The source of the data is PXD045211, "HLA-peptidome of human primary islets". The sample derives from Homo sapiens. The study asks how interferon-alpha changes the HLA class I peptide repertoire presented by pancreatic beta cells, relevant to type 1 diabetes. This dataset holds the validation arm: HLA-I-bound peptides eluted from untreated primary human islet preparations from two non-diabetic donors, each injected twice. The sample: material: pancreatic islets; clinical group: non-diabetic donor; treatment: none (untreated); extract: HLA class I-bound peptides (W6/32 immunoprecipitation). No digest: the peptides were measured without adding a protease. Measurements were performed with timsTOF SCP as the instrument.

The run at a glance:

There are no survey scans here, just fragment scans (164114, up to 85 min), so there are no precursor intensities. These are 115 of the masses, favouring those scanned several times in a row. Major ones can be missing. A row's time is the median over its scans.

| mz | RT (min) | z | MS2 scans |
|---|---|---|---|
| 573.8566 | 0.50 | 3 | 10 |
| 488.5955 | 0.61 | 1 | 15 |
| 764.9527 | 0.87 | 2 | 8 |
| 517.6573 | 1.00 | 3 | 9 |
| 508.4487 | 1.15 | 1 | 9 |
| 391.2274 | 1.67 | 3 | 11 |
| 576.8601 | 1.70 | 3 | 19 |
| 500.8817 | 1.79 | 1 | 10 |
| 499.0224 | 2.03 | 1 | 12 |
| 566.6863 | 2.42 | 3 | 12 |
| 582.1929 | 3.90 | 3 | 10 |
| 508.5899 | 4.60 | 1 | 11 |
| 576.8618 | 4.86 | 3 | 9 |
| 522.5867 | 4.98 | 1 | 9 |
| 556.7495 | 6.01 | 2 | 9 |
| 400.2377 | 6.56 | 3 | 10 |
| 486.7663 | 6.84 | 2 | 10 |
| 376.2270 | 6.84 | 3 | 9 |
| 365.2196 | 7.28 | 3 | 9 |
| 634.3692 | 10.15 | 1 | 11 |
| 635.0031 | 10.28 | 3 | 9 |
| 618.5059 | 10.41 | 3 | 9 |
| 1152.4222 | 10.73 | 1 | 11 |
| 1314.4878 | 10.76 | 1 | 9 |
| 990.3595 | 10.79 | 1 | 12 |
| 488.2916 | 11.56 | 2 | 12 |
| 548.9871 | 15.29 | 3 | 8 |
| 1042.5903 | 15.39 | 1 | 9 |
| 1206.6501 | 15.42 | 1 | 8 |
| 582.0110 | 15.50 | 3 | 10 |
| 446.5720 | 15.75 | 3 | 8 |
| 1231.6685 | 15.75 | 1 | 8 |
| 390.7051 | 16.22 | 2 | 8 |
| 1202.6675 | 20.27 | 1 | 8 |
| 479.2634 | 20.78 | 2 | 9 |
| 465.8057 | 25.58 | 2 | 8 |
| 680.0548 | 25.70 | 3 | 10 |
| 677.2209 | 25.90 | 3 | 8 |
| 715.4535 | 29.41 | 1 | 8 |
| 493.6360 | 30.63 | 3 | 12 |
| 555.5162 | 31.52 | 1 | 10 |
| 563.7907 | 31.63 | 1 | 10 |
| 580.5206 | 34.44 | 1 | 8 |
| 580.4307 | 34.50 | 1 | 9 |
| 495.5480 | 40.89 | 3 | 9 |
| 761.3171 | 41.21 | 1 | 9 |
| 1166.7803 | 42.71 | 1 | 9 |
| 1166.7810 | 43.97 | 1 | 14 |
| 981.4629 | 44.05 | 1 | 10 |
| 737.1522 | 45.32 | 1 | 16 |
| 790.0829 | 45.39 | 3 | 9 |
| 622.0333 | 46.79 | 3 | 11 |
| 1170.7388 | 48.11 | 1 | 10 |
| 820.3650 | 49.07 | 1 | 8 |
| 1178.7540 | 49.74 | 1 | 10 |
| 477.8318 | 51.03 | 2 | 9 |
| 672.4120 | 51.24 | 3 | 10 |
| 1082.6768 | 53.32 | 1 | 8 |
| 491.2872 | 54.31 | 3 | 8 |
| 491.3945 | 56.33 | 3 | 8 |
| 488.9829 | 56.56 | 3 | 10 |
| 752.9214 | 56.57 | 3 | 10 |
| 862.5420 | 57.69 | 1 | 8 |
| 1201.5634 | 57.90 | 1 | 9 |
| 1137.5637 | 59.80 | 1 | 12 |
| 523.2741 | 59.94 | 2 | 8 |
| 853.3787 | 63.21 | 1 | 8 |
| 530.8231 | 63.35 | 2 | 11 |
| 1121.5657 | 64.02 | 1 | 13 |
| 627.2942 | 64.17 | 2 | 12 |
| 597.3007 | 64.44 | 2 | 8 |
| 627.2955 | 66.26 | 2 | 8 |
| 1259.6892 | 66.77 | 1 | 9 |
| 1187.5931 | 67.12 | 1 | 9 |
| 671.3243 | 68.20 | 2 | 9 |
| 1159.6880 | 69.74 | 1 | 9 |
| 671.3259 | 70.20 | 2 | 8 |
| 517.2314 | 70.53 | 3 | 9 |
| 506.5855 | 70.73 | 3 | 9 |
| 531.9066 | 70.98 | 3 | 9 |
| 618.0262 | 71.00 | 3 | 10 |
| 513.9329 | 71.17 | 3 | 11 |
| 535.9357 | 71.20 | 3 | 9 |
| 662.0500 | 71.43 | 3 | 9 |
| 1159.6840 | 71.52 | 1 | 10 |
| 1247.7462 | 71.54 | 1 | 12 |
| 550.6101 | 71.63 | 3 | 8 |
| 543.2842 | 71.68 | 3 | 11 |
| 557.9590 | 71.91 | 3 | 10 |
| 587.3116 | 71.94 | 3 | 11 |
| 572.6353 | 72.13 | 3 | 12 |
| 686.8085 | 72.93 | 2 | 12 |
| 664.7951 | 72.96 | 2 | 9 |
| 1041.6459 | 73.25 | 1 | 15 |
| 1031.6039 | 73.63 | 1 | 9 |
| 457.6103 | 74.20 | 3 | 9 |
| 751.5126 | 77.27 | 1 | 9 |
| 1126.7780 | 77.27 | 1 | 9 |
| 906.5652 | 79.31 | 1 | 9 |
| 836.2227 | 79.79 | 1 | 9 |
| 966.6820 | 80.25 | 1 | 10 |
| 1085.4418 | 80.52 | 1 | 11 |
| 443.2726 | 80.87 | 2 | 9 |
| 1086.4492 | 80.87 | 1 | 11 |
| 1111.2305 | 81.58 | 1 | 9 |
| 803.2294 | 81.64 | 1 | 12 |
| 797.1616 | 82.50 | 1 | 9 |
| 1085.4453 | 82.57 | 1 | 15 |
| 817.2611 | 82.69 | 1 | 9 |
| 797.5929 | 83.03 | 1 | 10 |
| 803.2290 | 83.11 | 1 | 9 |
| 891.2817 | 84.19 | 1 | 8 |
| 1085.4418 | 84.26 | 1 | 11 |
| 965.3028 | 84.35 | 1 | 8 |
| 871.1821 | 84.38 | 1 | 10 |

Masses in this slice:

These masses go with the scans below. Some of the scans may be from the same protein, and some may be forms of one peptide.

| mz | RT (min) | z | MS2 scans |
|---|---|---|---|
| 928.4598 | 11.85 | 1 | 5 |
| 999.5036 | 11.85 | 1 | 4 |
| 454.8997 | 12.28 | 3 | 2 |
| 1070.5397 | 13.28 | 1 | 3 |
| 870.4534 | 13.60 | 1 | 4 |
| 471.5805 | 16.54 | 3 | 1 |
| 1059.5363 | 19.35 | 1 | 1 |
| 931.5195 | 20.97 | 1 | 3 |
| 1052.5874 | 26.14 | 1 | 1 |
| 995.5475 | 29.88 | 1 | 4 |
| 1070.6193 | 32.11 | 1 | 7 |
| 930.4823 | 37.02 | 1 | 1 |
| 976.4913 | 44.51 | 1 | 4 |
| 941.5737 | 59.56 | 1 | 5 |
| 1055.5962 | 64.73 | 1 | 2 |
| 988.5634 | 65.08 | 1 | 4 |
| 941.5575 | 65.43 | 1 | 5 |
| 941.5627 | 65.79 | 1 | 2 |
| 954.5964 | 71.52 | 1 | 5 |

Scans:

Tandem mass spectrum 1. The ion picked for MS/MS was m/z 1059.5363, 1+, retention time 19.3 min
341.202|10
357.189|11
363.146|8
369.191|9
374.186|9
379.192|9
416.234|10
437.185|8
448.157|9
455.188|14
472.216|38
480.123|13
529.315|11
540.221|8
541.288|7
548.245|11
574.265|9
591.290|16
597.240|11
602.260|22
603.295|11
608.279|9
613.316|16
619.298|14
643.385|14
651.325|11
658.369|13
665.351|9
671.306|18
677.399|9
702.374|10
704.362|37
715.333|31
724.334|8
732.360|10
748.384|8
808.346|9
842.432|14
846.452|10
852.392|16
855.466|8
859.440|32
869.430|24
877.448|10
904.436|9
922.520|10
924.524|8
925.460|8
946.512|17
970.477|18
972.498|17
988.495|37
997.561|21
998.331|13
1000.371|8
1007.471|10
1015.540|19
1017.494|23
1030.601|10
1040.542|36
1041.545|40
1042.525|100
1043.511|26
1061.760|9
Plausible peptides:
- AERDFIHTA	99%
Protein: Endophilin-B2 (SH3GLB2, Q9NR46)
Annotated peaks: 357.189 b3; 455.188 b4-NH3; 472.216 b4; 548.245 int ERDF; 591.290 a5; 602.260 b5-NH3; 619.298 b5; 715.333 b6-NH3; 732.360 b6; 842.432 y7-NH3; 852.392 b7-NH3; 859.440 y7; 869.430 b7; 970.477 b8; 988.495 y8

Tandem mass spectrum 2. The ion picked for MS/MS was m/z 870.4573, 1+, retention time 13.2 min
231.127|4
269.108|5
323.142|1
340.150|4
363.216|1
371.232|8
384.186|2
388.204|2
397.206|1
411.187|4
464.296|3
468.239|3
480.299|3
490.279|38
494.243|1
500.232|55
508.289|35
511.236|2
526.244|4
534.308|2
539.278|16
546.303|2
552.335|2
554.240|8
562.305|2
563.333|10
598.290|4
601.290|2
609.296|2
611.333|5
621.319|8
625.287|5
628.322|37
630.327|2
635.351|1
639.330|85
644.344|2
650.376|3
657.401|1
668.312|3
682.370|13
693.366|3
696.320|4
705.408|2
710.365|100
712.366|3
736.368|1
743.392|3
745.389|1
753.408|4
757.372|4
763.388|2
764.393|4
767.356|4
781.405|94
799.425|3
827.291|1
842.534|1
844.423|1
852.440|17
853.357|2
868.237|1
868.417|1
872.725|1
Plausible peptides:
- LEKHMAAA	99%
Protein: Ribosome-binding protein 1 (RRBP1, Q9P2E9)
Annotated peaks: 269.108 int HM; 340.150 int HMA; 371.232 b3; 397.206 int KHM; 411.187 int HMAA; 468.239 int KHMA; 480.299 a4; 490.279 b4-H2O; 500.232 y5; 508.289 b4; 526.244 int EKHM; 611.333 a5; 621.319 b5-H2O; 628.322 y6; 639.330 b5; 682.370 a6; 710.365 b6; 753.408 a7; 757.372 y7; 763.388 b7-H2O; 764.393 b7-NH3; 781.405 b7; 852.440 parent-H2O

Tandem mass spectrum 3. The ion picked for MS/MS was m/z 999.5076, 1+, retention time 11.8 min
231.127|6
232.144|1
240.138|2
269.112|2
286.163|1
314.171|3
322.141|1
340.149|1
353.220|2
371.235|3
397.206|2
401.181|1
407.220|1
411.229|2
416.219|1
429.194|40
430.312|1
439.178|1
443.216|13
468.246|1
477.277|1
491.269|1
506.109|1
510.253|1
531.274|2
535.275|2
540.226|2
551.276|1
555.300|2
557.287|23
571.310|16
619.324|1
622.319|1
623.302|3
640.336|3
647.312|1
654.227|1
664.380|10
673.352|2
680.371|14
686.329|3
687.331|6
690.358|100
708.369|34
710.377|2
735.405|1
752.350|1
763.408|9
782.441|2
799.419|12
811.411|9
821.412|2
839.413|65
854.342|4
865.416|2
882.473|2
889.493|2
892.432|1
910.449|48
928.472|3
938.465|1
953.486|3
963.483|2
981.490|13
Plausible peptides:
- AELEKHMAA	99%
Protein: Ribosome-binding protein 1 (RRBP1, Q9P2E9)
Annotated peaks: 269.112 int HM; 314.171 b3; 340.149 int HMA; 353.220 int LEK-H2O; 371.235 int LEK; 397.206 int KHM; 429.194 y4; 443.216 b4; 468.246 int KHMA; 557.287 y5; 571.310 b5; 680.371 a6; 686.329 y6; 690.358 b6-H2O; 708.369 b6; 799.419 y7; 811.411 a7; 821.412 b7-H2O; 839.413 b7; 892.432 b8-H2O; 910.449 b8; 928.472 y8; 981.490 parent-H2O

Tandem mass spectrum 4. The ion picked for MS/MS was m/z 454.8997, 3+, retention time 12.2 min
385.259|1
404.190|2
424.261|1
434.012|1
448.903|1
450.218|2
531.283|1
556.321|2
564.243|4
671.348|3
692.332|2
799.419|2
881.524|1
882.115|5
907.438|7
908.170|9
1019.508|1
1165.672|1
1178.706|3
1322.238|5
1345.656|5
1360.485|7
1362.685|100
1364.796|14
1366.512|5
Plausible peptides:
- REYDKDGNLRP	90%
Protein: Endothelin-converting enzyme 1 (ECE1, P42892)
Annotated peaks: 385.259 y3; 404.190 b6²⁺; 448.903 parent-H2O³⁺; 556.321 y5; 564.243 b4; 671.348 y6; 692.332 b5; 799.419 y7; 1362.685 parent

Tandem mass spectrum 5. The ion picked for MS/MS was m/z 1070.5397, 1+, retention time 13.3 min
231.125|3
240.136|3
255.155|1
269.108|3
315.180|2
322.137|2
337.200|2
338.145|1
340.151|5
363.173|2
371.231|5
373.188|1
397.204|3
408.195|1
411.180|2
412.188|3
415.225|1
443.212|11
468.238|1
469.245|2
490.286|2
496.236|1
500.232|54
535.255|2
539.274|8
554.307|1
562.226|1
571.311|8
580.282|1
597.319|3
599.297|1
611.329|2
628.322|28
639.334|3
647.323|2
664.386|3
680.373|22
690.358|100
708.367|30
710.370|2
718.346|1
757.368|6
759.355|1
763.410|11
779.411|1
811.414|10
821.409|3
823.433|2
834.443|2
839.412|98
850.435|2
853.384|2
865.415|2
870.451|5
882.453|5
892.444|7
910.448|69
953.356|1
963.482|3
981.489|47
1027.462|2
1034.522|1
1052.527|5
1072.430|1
Against scan 3, this peptide measures about 71.03 Da heavier. Shared peaks include scan 3's b4, b5, b6, b7 and b8. Moved by the same mass: scan 3's y4 to 500.232 (y5 here), y5 to 628.322 (y6 here), y6 to 757.368 (y7 here), y7 to 870.451 (y8 here).
Plausible peptides:
- AELEKHMAAA	99%
Protein: Ribosome-binding protein 1 (RRBP1, Q9P2E9)
Annotated peaks: 269.108 int HM; 363.173 y4; 371.231 int LEK; 397.204 int KHM; 411.180 int HMAA; 415.225 a4; 443.212 b4; 468.238 int KHMA; 500.232 y5; 571.311 b5; 628.322 y6; 680.373 a6; 690.358 b6-H2O; 708.367 b6; 757.368 y7; 811.414 a7; 821.409 b7-H2O; 839.412 b7; 870.451 y8; 882.453 a8; 892.444 b8-H2O; 910.448 b8; 963.482 b9-H2O; 981.489 b9; 1052.527 parent-H2O

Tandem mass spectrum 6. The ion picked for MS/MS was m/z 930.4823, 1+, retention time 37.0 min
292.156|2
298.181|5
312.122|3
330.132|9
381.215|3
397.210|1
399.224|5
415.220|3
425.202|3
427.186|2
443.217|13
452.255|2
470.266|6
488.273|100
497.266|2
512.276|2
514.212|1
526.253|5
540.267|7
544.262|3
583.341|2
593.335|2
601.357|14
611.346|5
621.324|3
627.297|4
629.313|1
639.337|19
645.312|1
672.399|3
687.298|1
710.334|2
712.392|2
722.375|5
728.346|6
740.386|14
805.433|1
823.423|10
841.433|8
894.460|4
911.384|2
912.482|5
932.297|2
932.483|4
Plausible peptides:
- EEALPVTTA	99%
Protein: Histone H1.10 (H1-10, Q92522)
Annotated peaks: 292.156 y3; 298.181 int PVT; 330.132 b3; 399.224 int PVTT; 415.220 a4; 425.202 b4-H2O; 443.217 b4; 470.266 y5-H2O; 488.273 y5; 512.276 a5; 540.267 b5; 583.341 y6-H2O; 601.357 y6; 611.346 a6; 621.324 b6-H2O; 639.337 b6; 672.399 y7; 712.392 a7; 722.375 b7-H2O; 740.386 b7; 823.423 b8-H2O; 841.433 b8; 912.482 parent-H2O

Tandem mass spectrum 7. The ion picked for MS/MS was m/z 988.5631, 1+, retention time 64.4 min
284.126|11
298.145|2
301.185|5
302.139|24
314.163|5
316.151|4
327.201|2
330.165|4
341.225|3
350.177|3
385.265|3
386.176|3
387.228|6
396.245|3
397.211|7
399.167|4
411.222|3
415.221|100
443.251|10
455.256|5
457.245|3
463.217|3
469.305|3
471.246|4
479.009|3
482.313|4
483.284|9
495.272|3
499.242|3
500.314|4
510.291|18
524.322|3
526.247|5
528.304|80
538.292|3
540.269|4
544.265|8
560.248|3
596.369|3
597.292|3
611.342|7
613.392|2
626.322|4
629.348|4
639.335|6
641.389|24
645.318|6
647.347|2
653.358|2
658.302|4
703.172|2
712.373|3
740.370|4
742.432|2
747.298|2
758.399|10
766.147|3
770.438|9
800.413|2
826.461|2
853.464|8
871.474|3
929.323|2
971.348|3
Plausible peptides:
- DSVLIIETV	99%
Protein: Taperin (TPRN, Q4KMQ1)
Annotated peaks: 302.139 b3; 330.165 y3-H2O; 387.228 a4; 397.211 b4-H2O; 415.221 b4; 443.251 y4-H2O; 469.305 int LIIE; 500.314 a5; 510.291 b5-H2O; 528.304 b5; 613.392 a6; 641.389 b6; 742.432 a7; 770.438 b7; 853.464 b8-H2O; 871.474 b8

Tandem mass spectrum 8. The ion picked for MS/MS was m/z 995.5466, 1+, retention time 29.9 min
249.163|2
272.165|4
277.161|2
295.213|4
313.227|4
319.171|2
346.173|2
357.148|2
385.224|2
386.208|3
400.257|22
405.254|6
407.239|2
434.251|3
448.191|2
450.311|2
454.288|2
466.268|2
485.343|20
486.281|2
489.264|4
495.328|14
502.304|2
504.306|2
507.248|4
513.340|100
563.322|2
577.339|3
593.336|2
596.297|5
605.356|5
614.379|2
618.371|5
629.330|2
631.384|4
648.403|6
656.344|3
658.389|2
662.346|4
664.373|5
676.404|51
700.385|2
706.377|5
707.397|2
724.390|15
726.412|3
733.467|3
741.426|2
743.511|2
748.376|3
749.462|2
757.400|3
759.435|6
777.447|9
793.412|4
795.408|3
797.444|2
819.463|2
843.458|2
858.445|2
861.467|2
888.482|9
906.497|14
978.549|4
Plausible peptides:
- SLAKIYTEA	99%
Protein: Histone H1.10 (H1-10, Q92522)
Annotated peaks: 272.165 b3; 313.227 int LAK; 400.257 b4; 405.254 int KIY; 485.343 a5; 495.328 b5-H2O; 507.248 int IYTE; 513.340 b5; 596.297 y5; 648.403 a6; 658.389 b6-H2O; 676.404 b6; 706.377 y6-H2O; 724.390 y6; 749.462 a7; 759.435 b7-H2O; 777.447 b7; 888.482 b8-H2O; 906.497 b8

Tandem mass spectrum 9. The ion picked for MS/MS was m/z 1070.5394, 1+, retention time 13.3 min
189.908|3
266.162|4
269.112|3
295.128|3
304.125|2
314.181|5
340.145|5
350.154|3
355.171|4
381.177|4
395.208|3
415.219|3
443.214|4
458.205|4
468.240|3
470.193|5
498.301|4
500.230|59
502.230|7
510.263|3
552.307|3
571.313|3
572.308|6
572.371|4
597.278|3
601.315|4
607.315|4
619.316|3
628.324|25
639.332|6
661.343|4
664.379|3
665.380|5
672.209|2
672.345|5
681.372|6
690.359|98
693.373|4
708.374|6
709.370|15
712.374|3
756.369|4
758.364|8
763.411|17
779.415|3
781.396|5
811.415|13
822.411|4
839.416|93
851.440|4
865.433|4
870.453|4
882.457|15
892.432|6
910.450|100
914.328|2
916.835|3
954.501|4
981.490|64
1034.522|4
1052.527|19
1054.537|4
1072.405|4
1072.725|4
The same precursor as scan 5 and at about the same time. Shared peaks include scan 5's b5, b6, b7, b8, b9, y5, y6 and y8.
Plausible peptides:
- AELEKHMAAA	99%
Protein: Ribosome-binding protein 1 (RRBP1, Q9P2E9)
Annotated peaks: 266.162 int KH; 269.112 int HM; 340.145 int HMA; 395.208 int EKH; 415.219 a4; 443.214 b4; 468.240 int KHMA; 500.230 y5; 571.313 b5; 628.324 y6; 690.359 b6-H2O; 708.374 b6; 811.415 a7; 839.416 b7; 870.453 y8; 882.457 a8; 892.432 b8-H2O; 910.450 b8; 981.490 b9; 1052.527 parent-H2O

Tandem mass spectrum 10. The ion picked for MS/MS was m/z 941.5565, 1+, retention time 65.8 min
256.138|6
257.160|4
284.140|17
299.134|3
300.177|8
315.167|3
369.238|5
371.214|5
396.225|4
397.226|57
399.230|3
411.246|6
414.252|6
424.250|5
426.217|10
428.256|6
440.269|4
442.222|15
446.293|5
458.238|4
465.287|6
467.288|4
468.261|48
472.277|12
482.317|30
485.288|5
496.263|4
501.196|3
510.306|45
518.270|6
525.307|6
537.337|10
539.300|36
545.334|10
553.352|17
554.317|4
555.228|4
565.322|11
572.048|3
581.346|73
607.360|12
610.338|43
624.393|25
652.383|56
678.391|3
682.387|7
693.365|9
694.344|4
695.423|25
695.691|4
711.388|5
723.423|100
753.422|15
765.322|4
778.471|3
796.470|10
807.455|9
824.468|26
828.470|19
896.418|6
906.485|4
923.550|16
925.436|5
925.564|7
Plausible peptides:
- LPWLAAATV	99%
Protein: Anion exchange protein 2 (SLC4A2, P04920)
Annotated peaks: 284.140 int PW; 300.177 int WL; 315.167 int AAAT; 371.214 int WLA; 397.226 b3; 468.261 int PWLA; 482.317 a4; 510.306 b4; 539.300 int PWLAA; 545.334 y6; 553.352 a5; 581.346 b5; 610.338 int PWLAAA; 624.393 a6; 652.383 b6; 695.423 a7; 723.423 b7; 796.470 a8; 824.468 b8; 828.470 y8; 923.550 parent-H2O

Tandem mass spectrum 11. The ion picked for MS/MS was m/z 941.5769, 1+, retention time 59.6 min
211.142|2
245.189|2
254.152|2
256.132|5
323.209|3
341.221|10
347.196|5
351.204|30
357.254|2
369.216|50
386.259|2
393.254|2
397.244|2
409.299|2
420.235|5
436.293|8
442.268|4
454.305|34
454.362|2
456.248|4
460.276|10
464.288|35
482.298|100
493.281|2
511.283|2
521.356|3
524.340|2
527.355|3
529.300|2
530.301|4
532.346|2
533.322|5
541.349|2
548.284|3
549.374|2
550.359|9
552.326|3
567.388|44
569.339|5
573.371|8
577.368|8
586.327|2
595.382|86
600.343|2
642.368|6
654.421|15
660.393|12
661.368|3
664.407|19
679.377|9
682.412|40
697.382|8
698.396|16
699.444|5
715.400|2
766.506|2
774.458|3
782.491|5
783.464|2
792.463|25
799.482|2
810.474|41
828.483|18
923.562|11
Plausible peptides:
- LPASLISQI	98%
Protein: Nucleus accumbens-associated protein 2 (NACC2, Q96BF6)
Annotated peaks: 211.142 b2; 256.132 int PAS; 341.221 a4; 347.196 y3; 351.204 b4-H2O; 369.216 b4; 442.268 y4-H2O; 454.305 a5; 460.276 y4; 464.288 b5-H2O; 482.298 b5; 567.388 a6; 577.368 b6-H2O; 595.382 b6; 654.421 a7; 660.393 y6; 664.407 b7-H2O; 682.412 b7; 792.463 b8-H2O; 810.474 b8; 828.483 y8; 923.562 parent-H2O

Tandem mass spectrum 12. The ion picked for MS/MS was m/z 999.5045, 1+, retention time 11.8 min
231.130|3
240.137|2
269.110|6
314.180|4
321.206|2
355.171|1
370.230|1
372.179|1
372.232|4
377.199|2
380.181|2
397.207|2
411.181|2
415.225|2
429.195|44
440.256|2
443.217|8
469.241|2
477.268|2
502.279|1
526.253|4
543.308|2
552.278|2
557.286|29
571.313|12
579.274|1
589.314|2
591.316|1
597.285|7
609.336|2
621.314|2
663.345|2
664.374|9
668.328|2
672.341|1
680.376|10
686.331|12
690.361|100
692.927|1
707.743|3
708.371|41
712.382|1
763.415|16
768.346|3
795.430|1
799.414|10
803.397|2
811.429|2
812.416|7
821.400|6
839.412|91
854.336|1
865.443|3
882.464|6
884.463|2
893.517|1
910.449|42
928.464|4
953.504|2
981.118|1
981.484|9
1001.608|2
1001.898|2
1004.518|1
The same precursor as scan 3 and at about the same time. The peaks in common include scan 3's b6, b7, b8, y4, y5, y6, y7 and y8.
Plausible peptides:
- AELEKHMAA	99%
Protein: Ribosome-binding protein 1 (RRBP1, Q9P2E9)
Annotated peaks: 269.110 int HM; 372.179 int ELE; 397.207 int KHM; 411.181 y4-H2O; 415.225 a4; 429.195 y4; 443.217 b4; 526.253 int EKHM; 543.308 a5; 557.286 y5; 571.313 b5; 668.328 y6-H2O; 680.376 a6; 686.331 y6; 690.361 b6-H2O; 708.371 b6; 799.414 y7; 821.400 b7-H2O; 839.412 b7; 882.464 a8; 910.449 b8; 928.464 y8; 981.484 parent-H2O

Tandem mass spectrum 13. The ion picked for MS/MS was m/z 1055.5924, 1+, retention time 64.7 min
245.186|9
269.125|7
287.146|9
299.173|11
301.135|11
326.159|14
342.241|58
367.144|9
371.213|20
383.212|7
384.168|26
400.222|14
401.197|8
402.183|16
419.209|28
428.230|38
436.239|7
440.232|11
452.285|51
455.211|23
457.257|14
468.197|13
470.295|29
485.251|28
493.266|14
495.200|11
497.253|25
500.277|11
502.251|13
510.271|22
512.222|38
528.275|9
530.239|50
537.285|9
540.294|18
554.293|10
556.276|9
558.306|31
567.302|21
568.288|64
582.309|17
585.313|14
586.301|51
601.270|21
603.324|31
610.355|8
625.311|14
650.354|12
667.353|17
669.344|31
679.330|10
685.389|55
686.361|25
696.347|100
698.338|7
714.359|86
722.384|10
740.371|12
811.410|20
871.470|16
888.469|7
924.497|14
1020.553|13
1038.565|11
Plausible peptides:
- ALWGGTQPLL	99%
Protein: Transmembrane protein 234 (TMEM234, Q8WY98)
Annotated peaks: 245.186 y2; 301.135 int WGG; 342.241 y3; 371.213 b3; 402.183 int WGGT; 428.230 b4; 452.285 y4-H2O; 457.257 a5; 470.295 y4; 485.251 b5; 558.306 a6; 568.288 b6-H2O; 586.301 b6; 610.355 y6-H2O; 685.389 y7; 686.361 a7; 696.347 b7-H2O; 714.359 b7; 811.410 b8; 871.470 y8; 924.497 b9; 1038.565 parent-NH3

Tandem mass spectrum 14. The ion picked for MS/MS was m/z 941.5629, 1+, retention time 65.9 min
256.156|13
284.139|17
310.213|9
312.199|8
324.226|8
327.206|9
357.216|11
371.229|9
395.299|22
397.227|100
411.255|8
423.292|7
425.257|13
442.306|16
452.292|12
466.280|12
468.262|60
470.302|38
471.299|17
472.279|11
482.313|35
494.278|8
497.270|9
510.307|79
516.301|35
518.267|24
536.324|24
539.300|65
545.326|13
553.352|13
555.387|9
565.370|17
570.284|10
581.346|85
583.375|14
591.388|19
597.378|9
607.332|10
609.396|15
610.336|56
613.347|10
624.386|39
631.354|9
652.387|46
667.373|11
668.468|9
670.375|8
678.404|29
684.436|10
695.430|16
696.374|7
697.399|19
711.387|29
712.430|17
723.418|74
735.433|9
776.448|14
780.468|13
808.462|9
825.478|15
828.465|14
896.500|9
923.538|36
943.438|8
The same precursor as scan 10 and at about the same time. Recurring here: scan 10's b3, b4, b5, b6, b7, y6 and y8.
Plausible peptides:
- LPWLAAATV	99%
Protein: Anion exchange protein 2 (SLC4A2, P04920)
Annotated peaks: 327.206 int LAAA; 397.227 b3; 468.262 int PWLA; 482.313 a4; 510.307 b4; 539.300 int PWLAA; 545.326 y6; 553.352 a5; 581.346 b5; 610.336 int PWLAAA; 624.386 a6; 652.387 b6; 695.430 a7; 723.418 b7; 828.465 y8; 923.538 parent-H2O

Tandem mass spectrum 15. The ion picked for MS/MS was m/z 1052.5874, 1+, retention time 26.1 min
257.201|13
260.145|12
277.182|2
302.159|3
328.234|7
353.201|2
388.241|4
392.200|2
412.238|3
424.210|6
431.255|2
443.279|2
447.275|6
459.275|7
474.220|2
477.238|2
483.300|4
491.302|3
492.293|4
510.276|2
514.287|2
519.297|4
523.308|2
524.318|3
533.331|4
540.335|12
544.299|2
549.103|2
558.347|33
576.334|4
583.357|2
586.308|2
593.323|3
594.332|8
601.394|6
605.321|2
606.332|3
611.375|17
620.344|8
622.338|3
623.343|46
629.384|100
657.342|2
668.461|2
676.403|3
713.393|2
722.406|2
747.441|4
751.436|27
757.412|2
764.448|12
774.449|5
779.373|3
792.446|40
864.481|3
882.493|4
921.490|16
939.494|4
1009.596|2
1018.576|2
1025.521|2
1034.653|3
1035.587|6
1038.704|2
Plausible peptides:
- GLMKKAYEL	50%
- GIMKKAYEL	50%
These differ only by I and L, which have the same mass.
Protein: Myocyte-specific enhancer factor 2A (MEF2A, Q02078) (or a close relative)
Annotated peaks for the first candidate: 257.201 int KK; 260.145 int MK; 302.159 b3; 328.234 int KKA; 388.241 int MKK; 412.238 b4-H2O; 424.210 y3; 459.275 int MKKA; 477.238 y4-H2O; 491.302 int KKAY; 540.335 b5-H2O; 558.347 b5; 601.394 a6; 611.375 b6-H2O; 623.343 y5; 629.384 b6; 751.436 y6; 764.448 a7; 792.446 b7; 921.490 b8

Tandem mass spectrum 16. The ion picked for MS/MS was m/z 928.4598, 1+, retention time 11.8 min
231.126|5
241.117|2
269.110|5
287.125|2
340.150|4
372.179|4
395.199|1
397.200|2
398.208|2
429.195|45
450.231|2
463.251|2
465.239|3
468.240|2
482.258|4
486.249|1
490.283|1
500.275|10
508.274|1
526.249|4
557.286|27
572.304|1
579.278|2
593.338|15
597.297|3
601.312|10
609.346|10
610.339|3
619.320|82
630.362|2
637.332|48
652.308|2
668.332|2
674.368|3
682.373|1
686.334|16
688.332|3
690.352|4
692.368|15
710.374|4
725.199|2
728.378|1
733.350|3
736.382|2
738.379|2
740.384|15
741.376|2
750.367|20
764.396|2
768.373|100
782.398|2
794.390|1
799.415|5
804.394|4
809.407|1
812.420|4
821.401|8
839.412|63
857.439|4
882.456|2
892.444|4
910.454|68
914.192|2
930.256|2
Against scan 12, the neutral mass is about 71.04 Da lighter. Recurring here: scan 12's y4, y5, y6 and y7. Shifted by that mass: scan 12's b4 to 372.179 (b3 here), b5 to 500.275 (b4 here), b6 to 637.332 (b5 here), b7 to 768.373 (b6 here), b8 to 839.412 (b7 here).
Plausible peptides:
- ELEKHMAA	99%
Protein: Ribosome-binding protein 1 (RRBP1, Q9P2E9)
Annotated peaks: 241.117 int HM-CO; 269.110 int HM; 340.150 int HMA; 372.179 b3; 395.199 int EKH; 397.200 int KHM; 429.195 y4; 468.240 int KHMA; 482.258 b4-H2O; 500.275 b4; 526.249 int EKHM; 557.286 y5; 609.346 a5; 610.339 a5+i; 619.320 b5-H2O; 637.332 b5; 668.332 y6-H2O; 686.334 y6; 740.384 a6; 741.376 a6+i; 750.367 b6-H2O; 768.373 b6; 782.398 y7-NH3; 799.415 y7; 821.401 b7-H2O; 839.412 b7; 910.454 parent-H2O

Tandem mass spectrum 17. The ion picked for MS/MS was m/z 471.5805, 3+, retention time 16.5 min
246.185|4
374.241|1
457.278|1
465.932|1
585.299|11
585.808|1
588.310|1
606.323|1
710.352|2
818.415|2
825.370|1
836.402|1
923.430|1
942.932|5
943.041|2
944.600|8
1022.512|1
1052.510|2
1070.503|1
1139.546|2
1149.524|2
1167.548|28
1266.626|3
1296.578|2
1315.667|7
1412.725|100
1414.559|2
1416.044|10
Plausible peptides:
- PFSKKDWYDVK	99%
Protein: Small ribosomal subunit protein eS1 (RPS3A, P61247)
Annotated peaks: 246.185 y2; 710.352 y5; 825.370 y6; 1052.510 b8; 1139.546 a9; 1149.524 b9-H2O; 1167.548 b9; 1266.626 b10; 1315.667 y10; 1412.725 parent

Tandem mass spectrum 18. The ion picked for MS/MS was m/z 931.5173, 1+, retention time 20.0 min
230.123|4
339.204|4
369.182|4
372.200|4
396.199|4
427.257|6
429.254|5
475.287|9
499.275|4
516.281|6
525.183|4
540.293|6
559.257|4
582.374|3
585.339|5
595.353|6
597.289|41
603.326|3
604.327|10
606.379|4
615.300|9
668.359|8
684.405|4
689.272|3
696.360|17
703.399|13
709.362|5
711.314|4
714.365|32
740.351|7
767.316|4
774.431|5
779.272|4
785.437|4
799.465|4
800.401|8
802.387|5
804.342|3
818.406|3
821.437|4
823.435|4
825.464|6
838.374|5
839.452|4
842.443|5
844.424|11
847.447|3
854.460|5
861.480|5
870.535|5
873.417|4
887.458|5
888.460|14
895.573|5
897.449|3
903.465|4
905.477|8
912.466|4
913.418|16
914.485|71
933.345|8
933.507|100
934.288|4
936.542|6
Plausible peptides:
- VEVEGTVKA	99%
Protein: Acetyl-CoA carboxylase 1 (ACACA, Q13085)
Annotated peaks: 475.287 y5; 597.289 b6-H2O; 604.327 y6; 615.300 b6; 696.360 b7-H2O; 703.399 y7; 714.365 b7; 914.485 parent-NH3

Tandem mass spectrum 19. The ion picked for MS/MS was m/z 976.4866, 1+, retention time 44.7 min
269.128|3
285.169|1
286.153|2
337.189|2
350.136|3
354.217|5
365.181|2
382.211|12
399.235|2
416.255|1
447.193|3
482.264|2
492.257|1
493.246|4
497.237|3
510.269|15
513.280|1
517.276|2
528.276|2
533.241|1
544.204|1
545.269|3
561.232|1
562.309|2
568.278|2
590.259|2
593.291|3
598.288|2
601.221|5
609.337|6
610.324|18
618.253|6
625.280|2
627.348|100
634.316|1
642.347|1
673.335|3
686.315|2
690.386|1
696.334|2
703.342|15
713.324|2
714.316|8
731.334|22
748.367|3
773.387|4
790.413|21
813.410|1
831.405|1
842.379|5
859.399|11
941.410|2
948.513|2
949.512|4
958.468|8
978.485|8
Plausible peptides:
- DAYPNGLQV	99%
Protein: Endothelin-converting enzyme 1 (ECE1, P42892)
Annotated peaks: 269.128 int PNG; 350.136 b3; 382.211 int PNGL; 416.255 y4; 447.193 b4; 510.269 int PNGLQ; 533.241 a5; 544.204 b5-NH3; 561.232 b5; 590.259 a6; 601.221 b6-NH3; 610.324 y6-NH3; 618.253 b6; 627.348 y6; 703.342 a7; 713.324 b7-H2O; 714.316 b7-NH3; 731.334 b7; 773.387 y7-NH3; 790.413 y7; 831.405 a8; 842.379 b8-NH3; 859.399 b8; 958.468 parent-H2O

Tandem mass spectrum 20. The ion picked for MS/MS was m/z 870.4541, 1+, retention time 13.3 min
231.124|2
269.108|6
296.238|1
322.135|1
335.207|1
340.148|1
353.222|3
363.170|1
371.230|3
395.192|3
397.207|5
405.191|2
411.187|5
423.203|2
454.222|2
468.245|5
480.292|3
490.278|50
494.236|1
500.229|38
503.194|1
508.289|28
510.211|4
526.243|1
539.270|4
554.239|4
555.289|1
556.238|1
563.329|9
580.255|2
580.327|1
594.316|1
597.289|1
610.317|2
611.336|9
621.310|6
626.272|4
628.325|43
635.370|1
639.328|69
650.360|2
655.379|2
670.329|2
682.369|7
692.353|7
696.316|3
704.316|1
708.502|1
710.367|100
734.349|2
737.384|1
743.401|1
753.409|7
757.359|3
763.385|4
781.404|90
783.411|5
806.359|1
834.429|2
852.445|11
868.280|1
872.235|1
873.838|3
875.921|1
The same precursor as scan 2 and at about the same time. Recurring here: scan 2's b3, b4, b5, b6, b7, y5 and y6.
Plausible peptides:
- LEKHMAAA	99%
Protein: Ribosome-binding protein 1 (RRBP1, Q9P2E9)
Annotated peaks: 269.108 int HM; 340.148 int HMA; 363.170 y4; 371.230 b3; 397.207 int KHM; 411.187 int HMAA; 468.245 int KHMA; 480.292 a4; 490.278 b4-H2O; 500.229 y5; 508.289 b4; 526.243 int EKHM; 611.336 a5; 628.325 y6; 639.328 b5; 682.369 a6; 692.353 b6-H2O; 710.367 b6; 753.409 a7; 781.404 b7; 852.445 parent-H2O

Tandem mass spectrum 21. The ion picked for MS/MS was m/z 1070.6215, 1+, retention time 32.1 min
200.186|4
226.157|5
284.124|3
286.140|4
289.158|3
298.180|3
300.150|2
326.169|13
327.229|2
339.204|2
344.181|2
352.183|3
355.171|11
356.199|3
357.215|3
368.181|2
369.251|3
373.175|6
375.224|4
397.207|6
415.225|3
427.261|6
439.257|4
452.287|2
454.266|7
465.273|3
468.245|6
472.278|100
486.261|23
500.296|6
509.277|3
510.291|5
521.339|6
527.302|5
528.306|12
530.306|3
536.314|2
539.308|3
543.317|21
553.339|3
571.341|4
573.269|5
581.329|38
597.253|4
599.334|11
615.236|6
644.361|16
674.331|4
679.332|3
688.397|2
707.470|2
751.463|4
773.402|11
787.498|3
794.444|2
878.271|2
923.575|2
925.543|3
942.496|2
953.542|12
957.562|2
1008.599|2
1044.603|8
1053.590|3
Plausible peptides:
- AILETAPKEV	99%
Protein: Ribosome-binding protein 1 (RRBP1, Q9P2E9)
Annotated peaks: 226.157 int PK; 326.169 int LET-H2O; 344.181 int LET; 357.215 y3-H2O; 375.224 y3; 415.225 int LETA; 427.261 b4; 454.266 y4-H2O; 472.278 y4; 510.291 b5-H2O; 528.306 b5; 543.317 y5; 571.341 a6; 581.329 b6-H2O; 599.334 b6; 644.361 y6; 773.402 y7; 925.543 a9; 953.542 b9; 1053.590 parent-NH3

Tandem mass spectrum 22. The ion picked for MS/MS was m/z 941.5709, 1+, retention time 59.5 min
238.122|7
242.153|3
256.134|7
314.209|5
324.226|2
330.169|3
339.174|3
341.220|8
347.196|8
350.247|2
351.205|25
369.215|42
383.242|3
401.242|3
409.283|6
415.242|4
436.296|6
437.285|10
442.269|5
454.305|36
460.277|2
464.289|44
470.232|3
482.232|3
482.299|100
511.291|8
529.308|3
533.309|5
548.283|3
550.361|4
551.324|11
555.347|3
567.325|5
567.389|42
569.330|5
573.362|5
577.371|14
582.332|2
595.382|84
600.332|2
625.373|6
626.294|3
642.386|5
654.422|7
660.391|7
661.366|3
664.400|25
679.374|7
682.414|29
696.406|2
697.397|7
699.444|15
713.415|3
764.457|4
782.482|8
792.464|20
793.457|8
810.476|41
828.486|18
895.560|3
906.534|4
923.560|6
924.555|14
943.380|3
The same precursor as scan 11 and at about the same time. The peaks in common include that scan's b5, b6, b7, b8, y3, y4, y6 and y8.
Plausible peptides:
- LPASLISQI	95%
Protein: Nucleus accumbens-associated protein 2 (NACC2, Q96BF6)
Annotated peaks: 238.122 int PAS-H2O; 242.153 y2-H2O; 256.134 int PAS; 314.209 int SLI; 341.220 a4; 347.196 y3; 351.205 b4-H2O; 369.215 b4; 401.242 int SLIS; 442.269 y4-H2O; 454.305 a5; 460.277 y4; 464.289 b5-H2O; 482.299 b5; 555.347 y5-H2O; 567.389 a6; 569.330 int PASLIS; 573.362 y5; 577.371 b6-H2O; 595.382 b6; 642.386 y6-H2O; 654.422 a7; 660.391 y6; 664.400 b7-H2O; 682.414 b7; 713.415 y7-H2O; 782.482 a8; 792.464 b8-H2O; 793.457 b8-NH3; 810.476 b8; 828.486 y8; 923.560 parent-H2O; 924.555 parent-NH3

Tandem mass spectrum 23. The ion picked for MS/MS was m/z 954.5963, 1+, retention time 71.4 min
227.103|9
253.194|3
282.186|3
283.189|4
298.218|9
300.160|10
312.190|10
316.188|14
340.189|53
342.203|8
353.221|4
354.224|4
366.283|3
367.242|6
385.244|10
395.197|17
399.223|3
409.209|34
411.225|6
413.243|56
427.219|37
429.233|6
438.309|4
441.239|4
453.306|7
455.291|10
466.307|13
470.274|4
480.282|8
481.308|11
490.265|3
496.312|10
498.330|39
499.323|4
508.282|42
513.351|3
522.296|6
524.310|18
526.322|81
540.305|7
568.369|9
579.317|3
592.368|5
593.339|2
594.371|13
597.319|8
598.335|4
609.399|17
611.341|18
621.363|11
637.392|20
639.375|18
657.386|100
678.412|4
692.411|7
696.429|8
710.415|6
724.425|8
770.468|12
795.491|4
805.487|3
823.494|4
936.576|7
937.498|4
Plausible peptides:
- ALLPELSVL	99%
Protein: Ribosome-binding protein 1 (RRBP1, Q9P2E9)
Annotated peaks: 340.189 int LPE; 427.219 int PELS; 429.233 int ELSV; 496.312 a5; 524.310 b5; 609.399 a6; 637.392 b6; 639.375 y6-H2O; 657.386 y6; 696.429 a7; 724.425 b7; 770.468 y7; 795.491 a8; 805.487 b8-H2O; 823.494 b8; 936.576 parent-H2O

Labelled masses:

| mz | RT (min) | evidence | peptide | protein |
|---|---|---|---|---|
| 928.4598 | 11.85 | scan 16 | ELEKHMAA | RRBP1 |
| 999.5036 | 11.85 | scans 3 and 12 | AELEKHMAA | RRBP1 |
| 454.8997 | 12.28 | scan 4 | REYDKDGNLRP | ECE1 |
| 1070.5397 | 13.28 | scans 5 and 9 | AELEKHMAAA | RRBP1 |
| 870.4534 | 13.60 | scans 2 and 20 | LEKHMAAA | RRBP1 |
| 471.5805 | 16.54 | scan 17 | PFSKKDWYDVK | RPS3A |
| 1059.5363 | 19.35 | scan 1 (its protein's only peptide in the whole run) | AERDFIHTA | SH3GLB2 (rests on one peptide) |
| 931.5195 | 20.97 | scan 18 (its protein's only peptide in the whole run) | VEVEGTVKA | ACACA (rests on one peptide) |
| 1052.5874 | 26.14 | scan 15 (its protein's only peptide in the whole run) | GLMKKAYEL (I or L uncertain) | MEF2A (or a close relative) (rests on one peptide) |
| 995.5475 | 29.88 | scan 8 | SLAKIYTEA | H1-10 |
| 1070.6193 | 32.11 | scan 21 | AILETAPKEV | RRBP1 |
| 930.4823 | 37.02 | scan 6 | EEALPVTTA | H1-10 |
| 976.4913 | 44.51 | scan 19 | DAYPNGLQV | ECE1 |
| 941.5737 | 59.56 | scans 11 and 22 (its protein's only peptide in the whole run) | LPASLISQI | NACC2 (rests on one peptide) |
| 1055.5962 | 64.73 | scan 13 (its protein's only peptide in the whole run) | ALWGGTQPLL | TMEM234 (rests on one peptide) |
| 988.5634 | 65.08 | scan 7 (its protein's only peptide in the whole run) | DSVLIIETV | TPRN (rests on one peptide) |
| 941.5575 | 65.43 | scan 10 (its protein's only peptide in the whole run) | LPWLAAATV | SLC4A2 (rests on one peptide) |
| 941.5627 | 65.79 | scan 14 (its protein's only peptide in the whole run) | LPWLAAATV | SLC4A2 (rests on one peptide) |
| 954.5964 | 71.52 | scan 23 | ALLPELSVL | RRBP1 |

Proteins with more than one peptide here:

- Scans 2, 3, 5, 9, 12, 16, 20, 21 and 23: 6 peptides of Ribosome-binding protein 1 (RRBP1, Q9P2E9). These scans cover residues 168-177, 1069-1077 and 1203-1212 of its 1410 residues.
- Scans 4 and 19: 2 peptides of Endothelin-converting enzyme 1 (ECE1, P42892). These scans cover residues 39-47 and 618-628 of its 770 residues.
- Scans 6 and 8: 2 peptides of Histone H1.10 (H1-10, Q92522). These scans cover residues 6-14 and 66-74 of its 213 residues.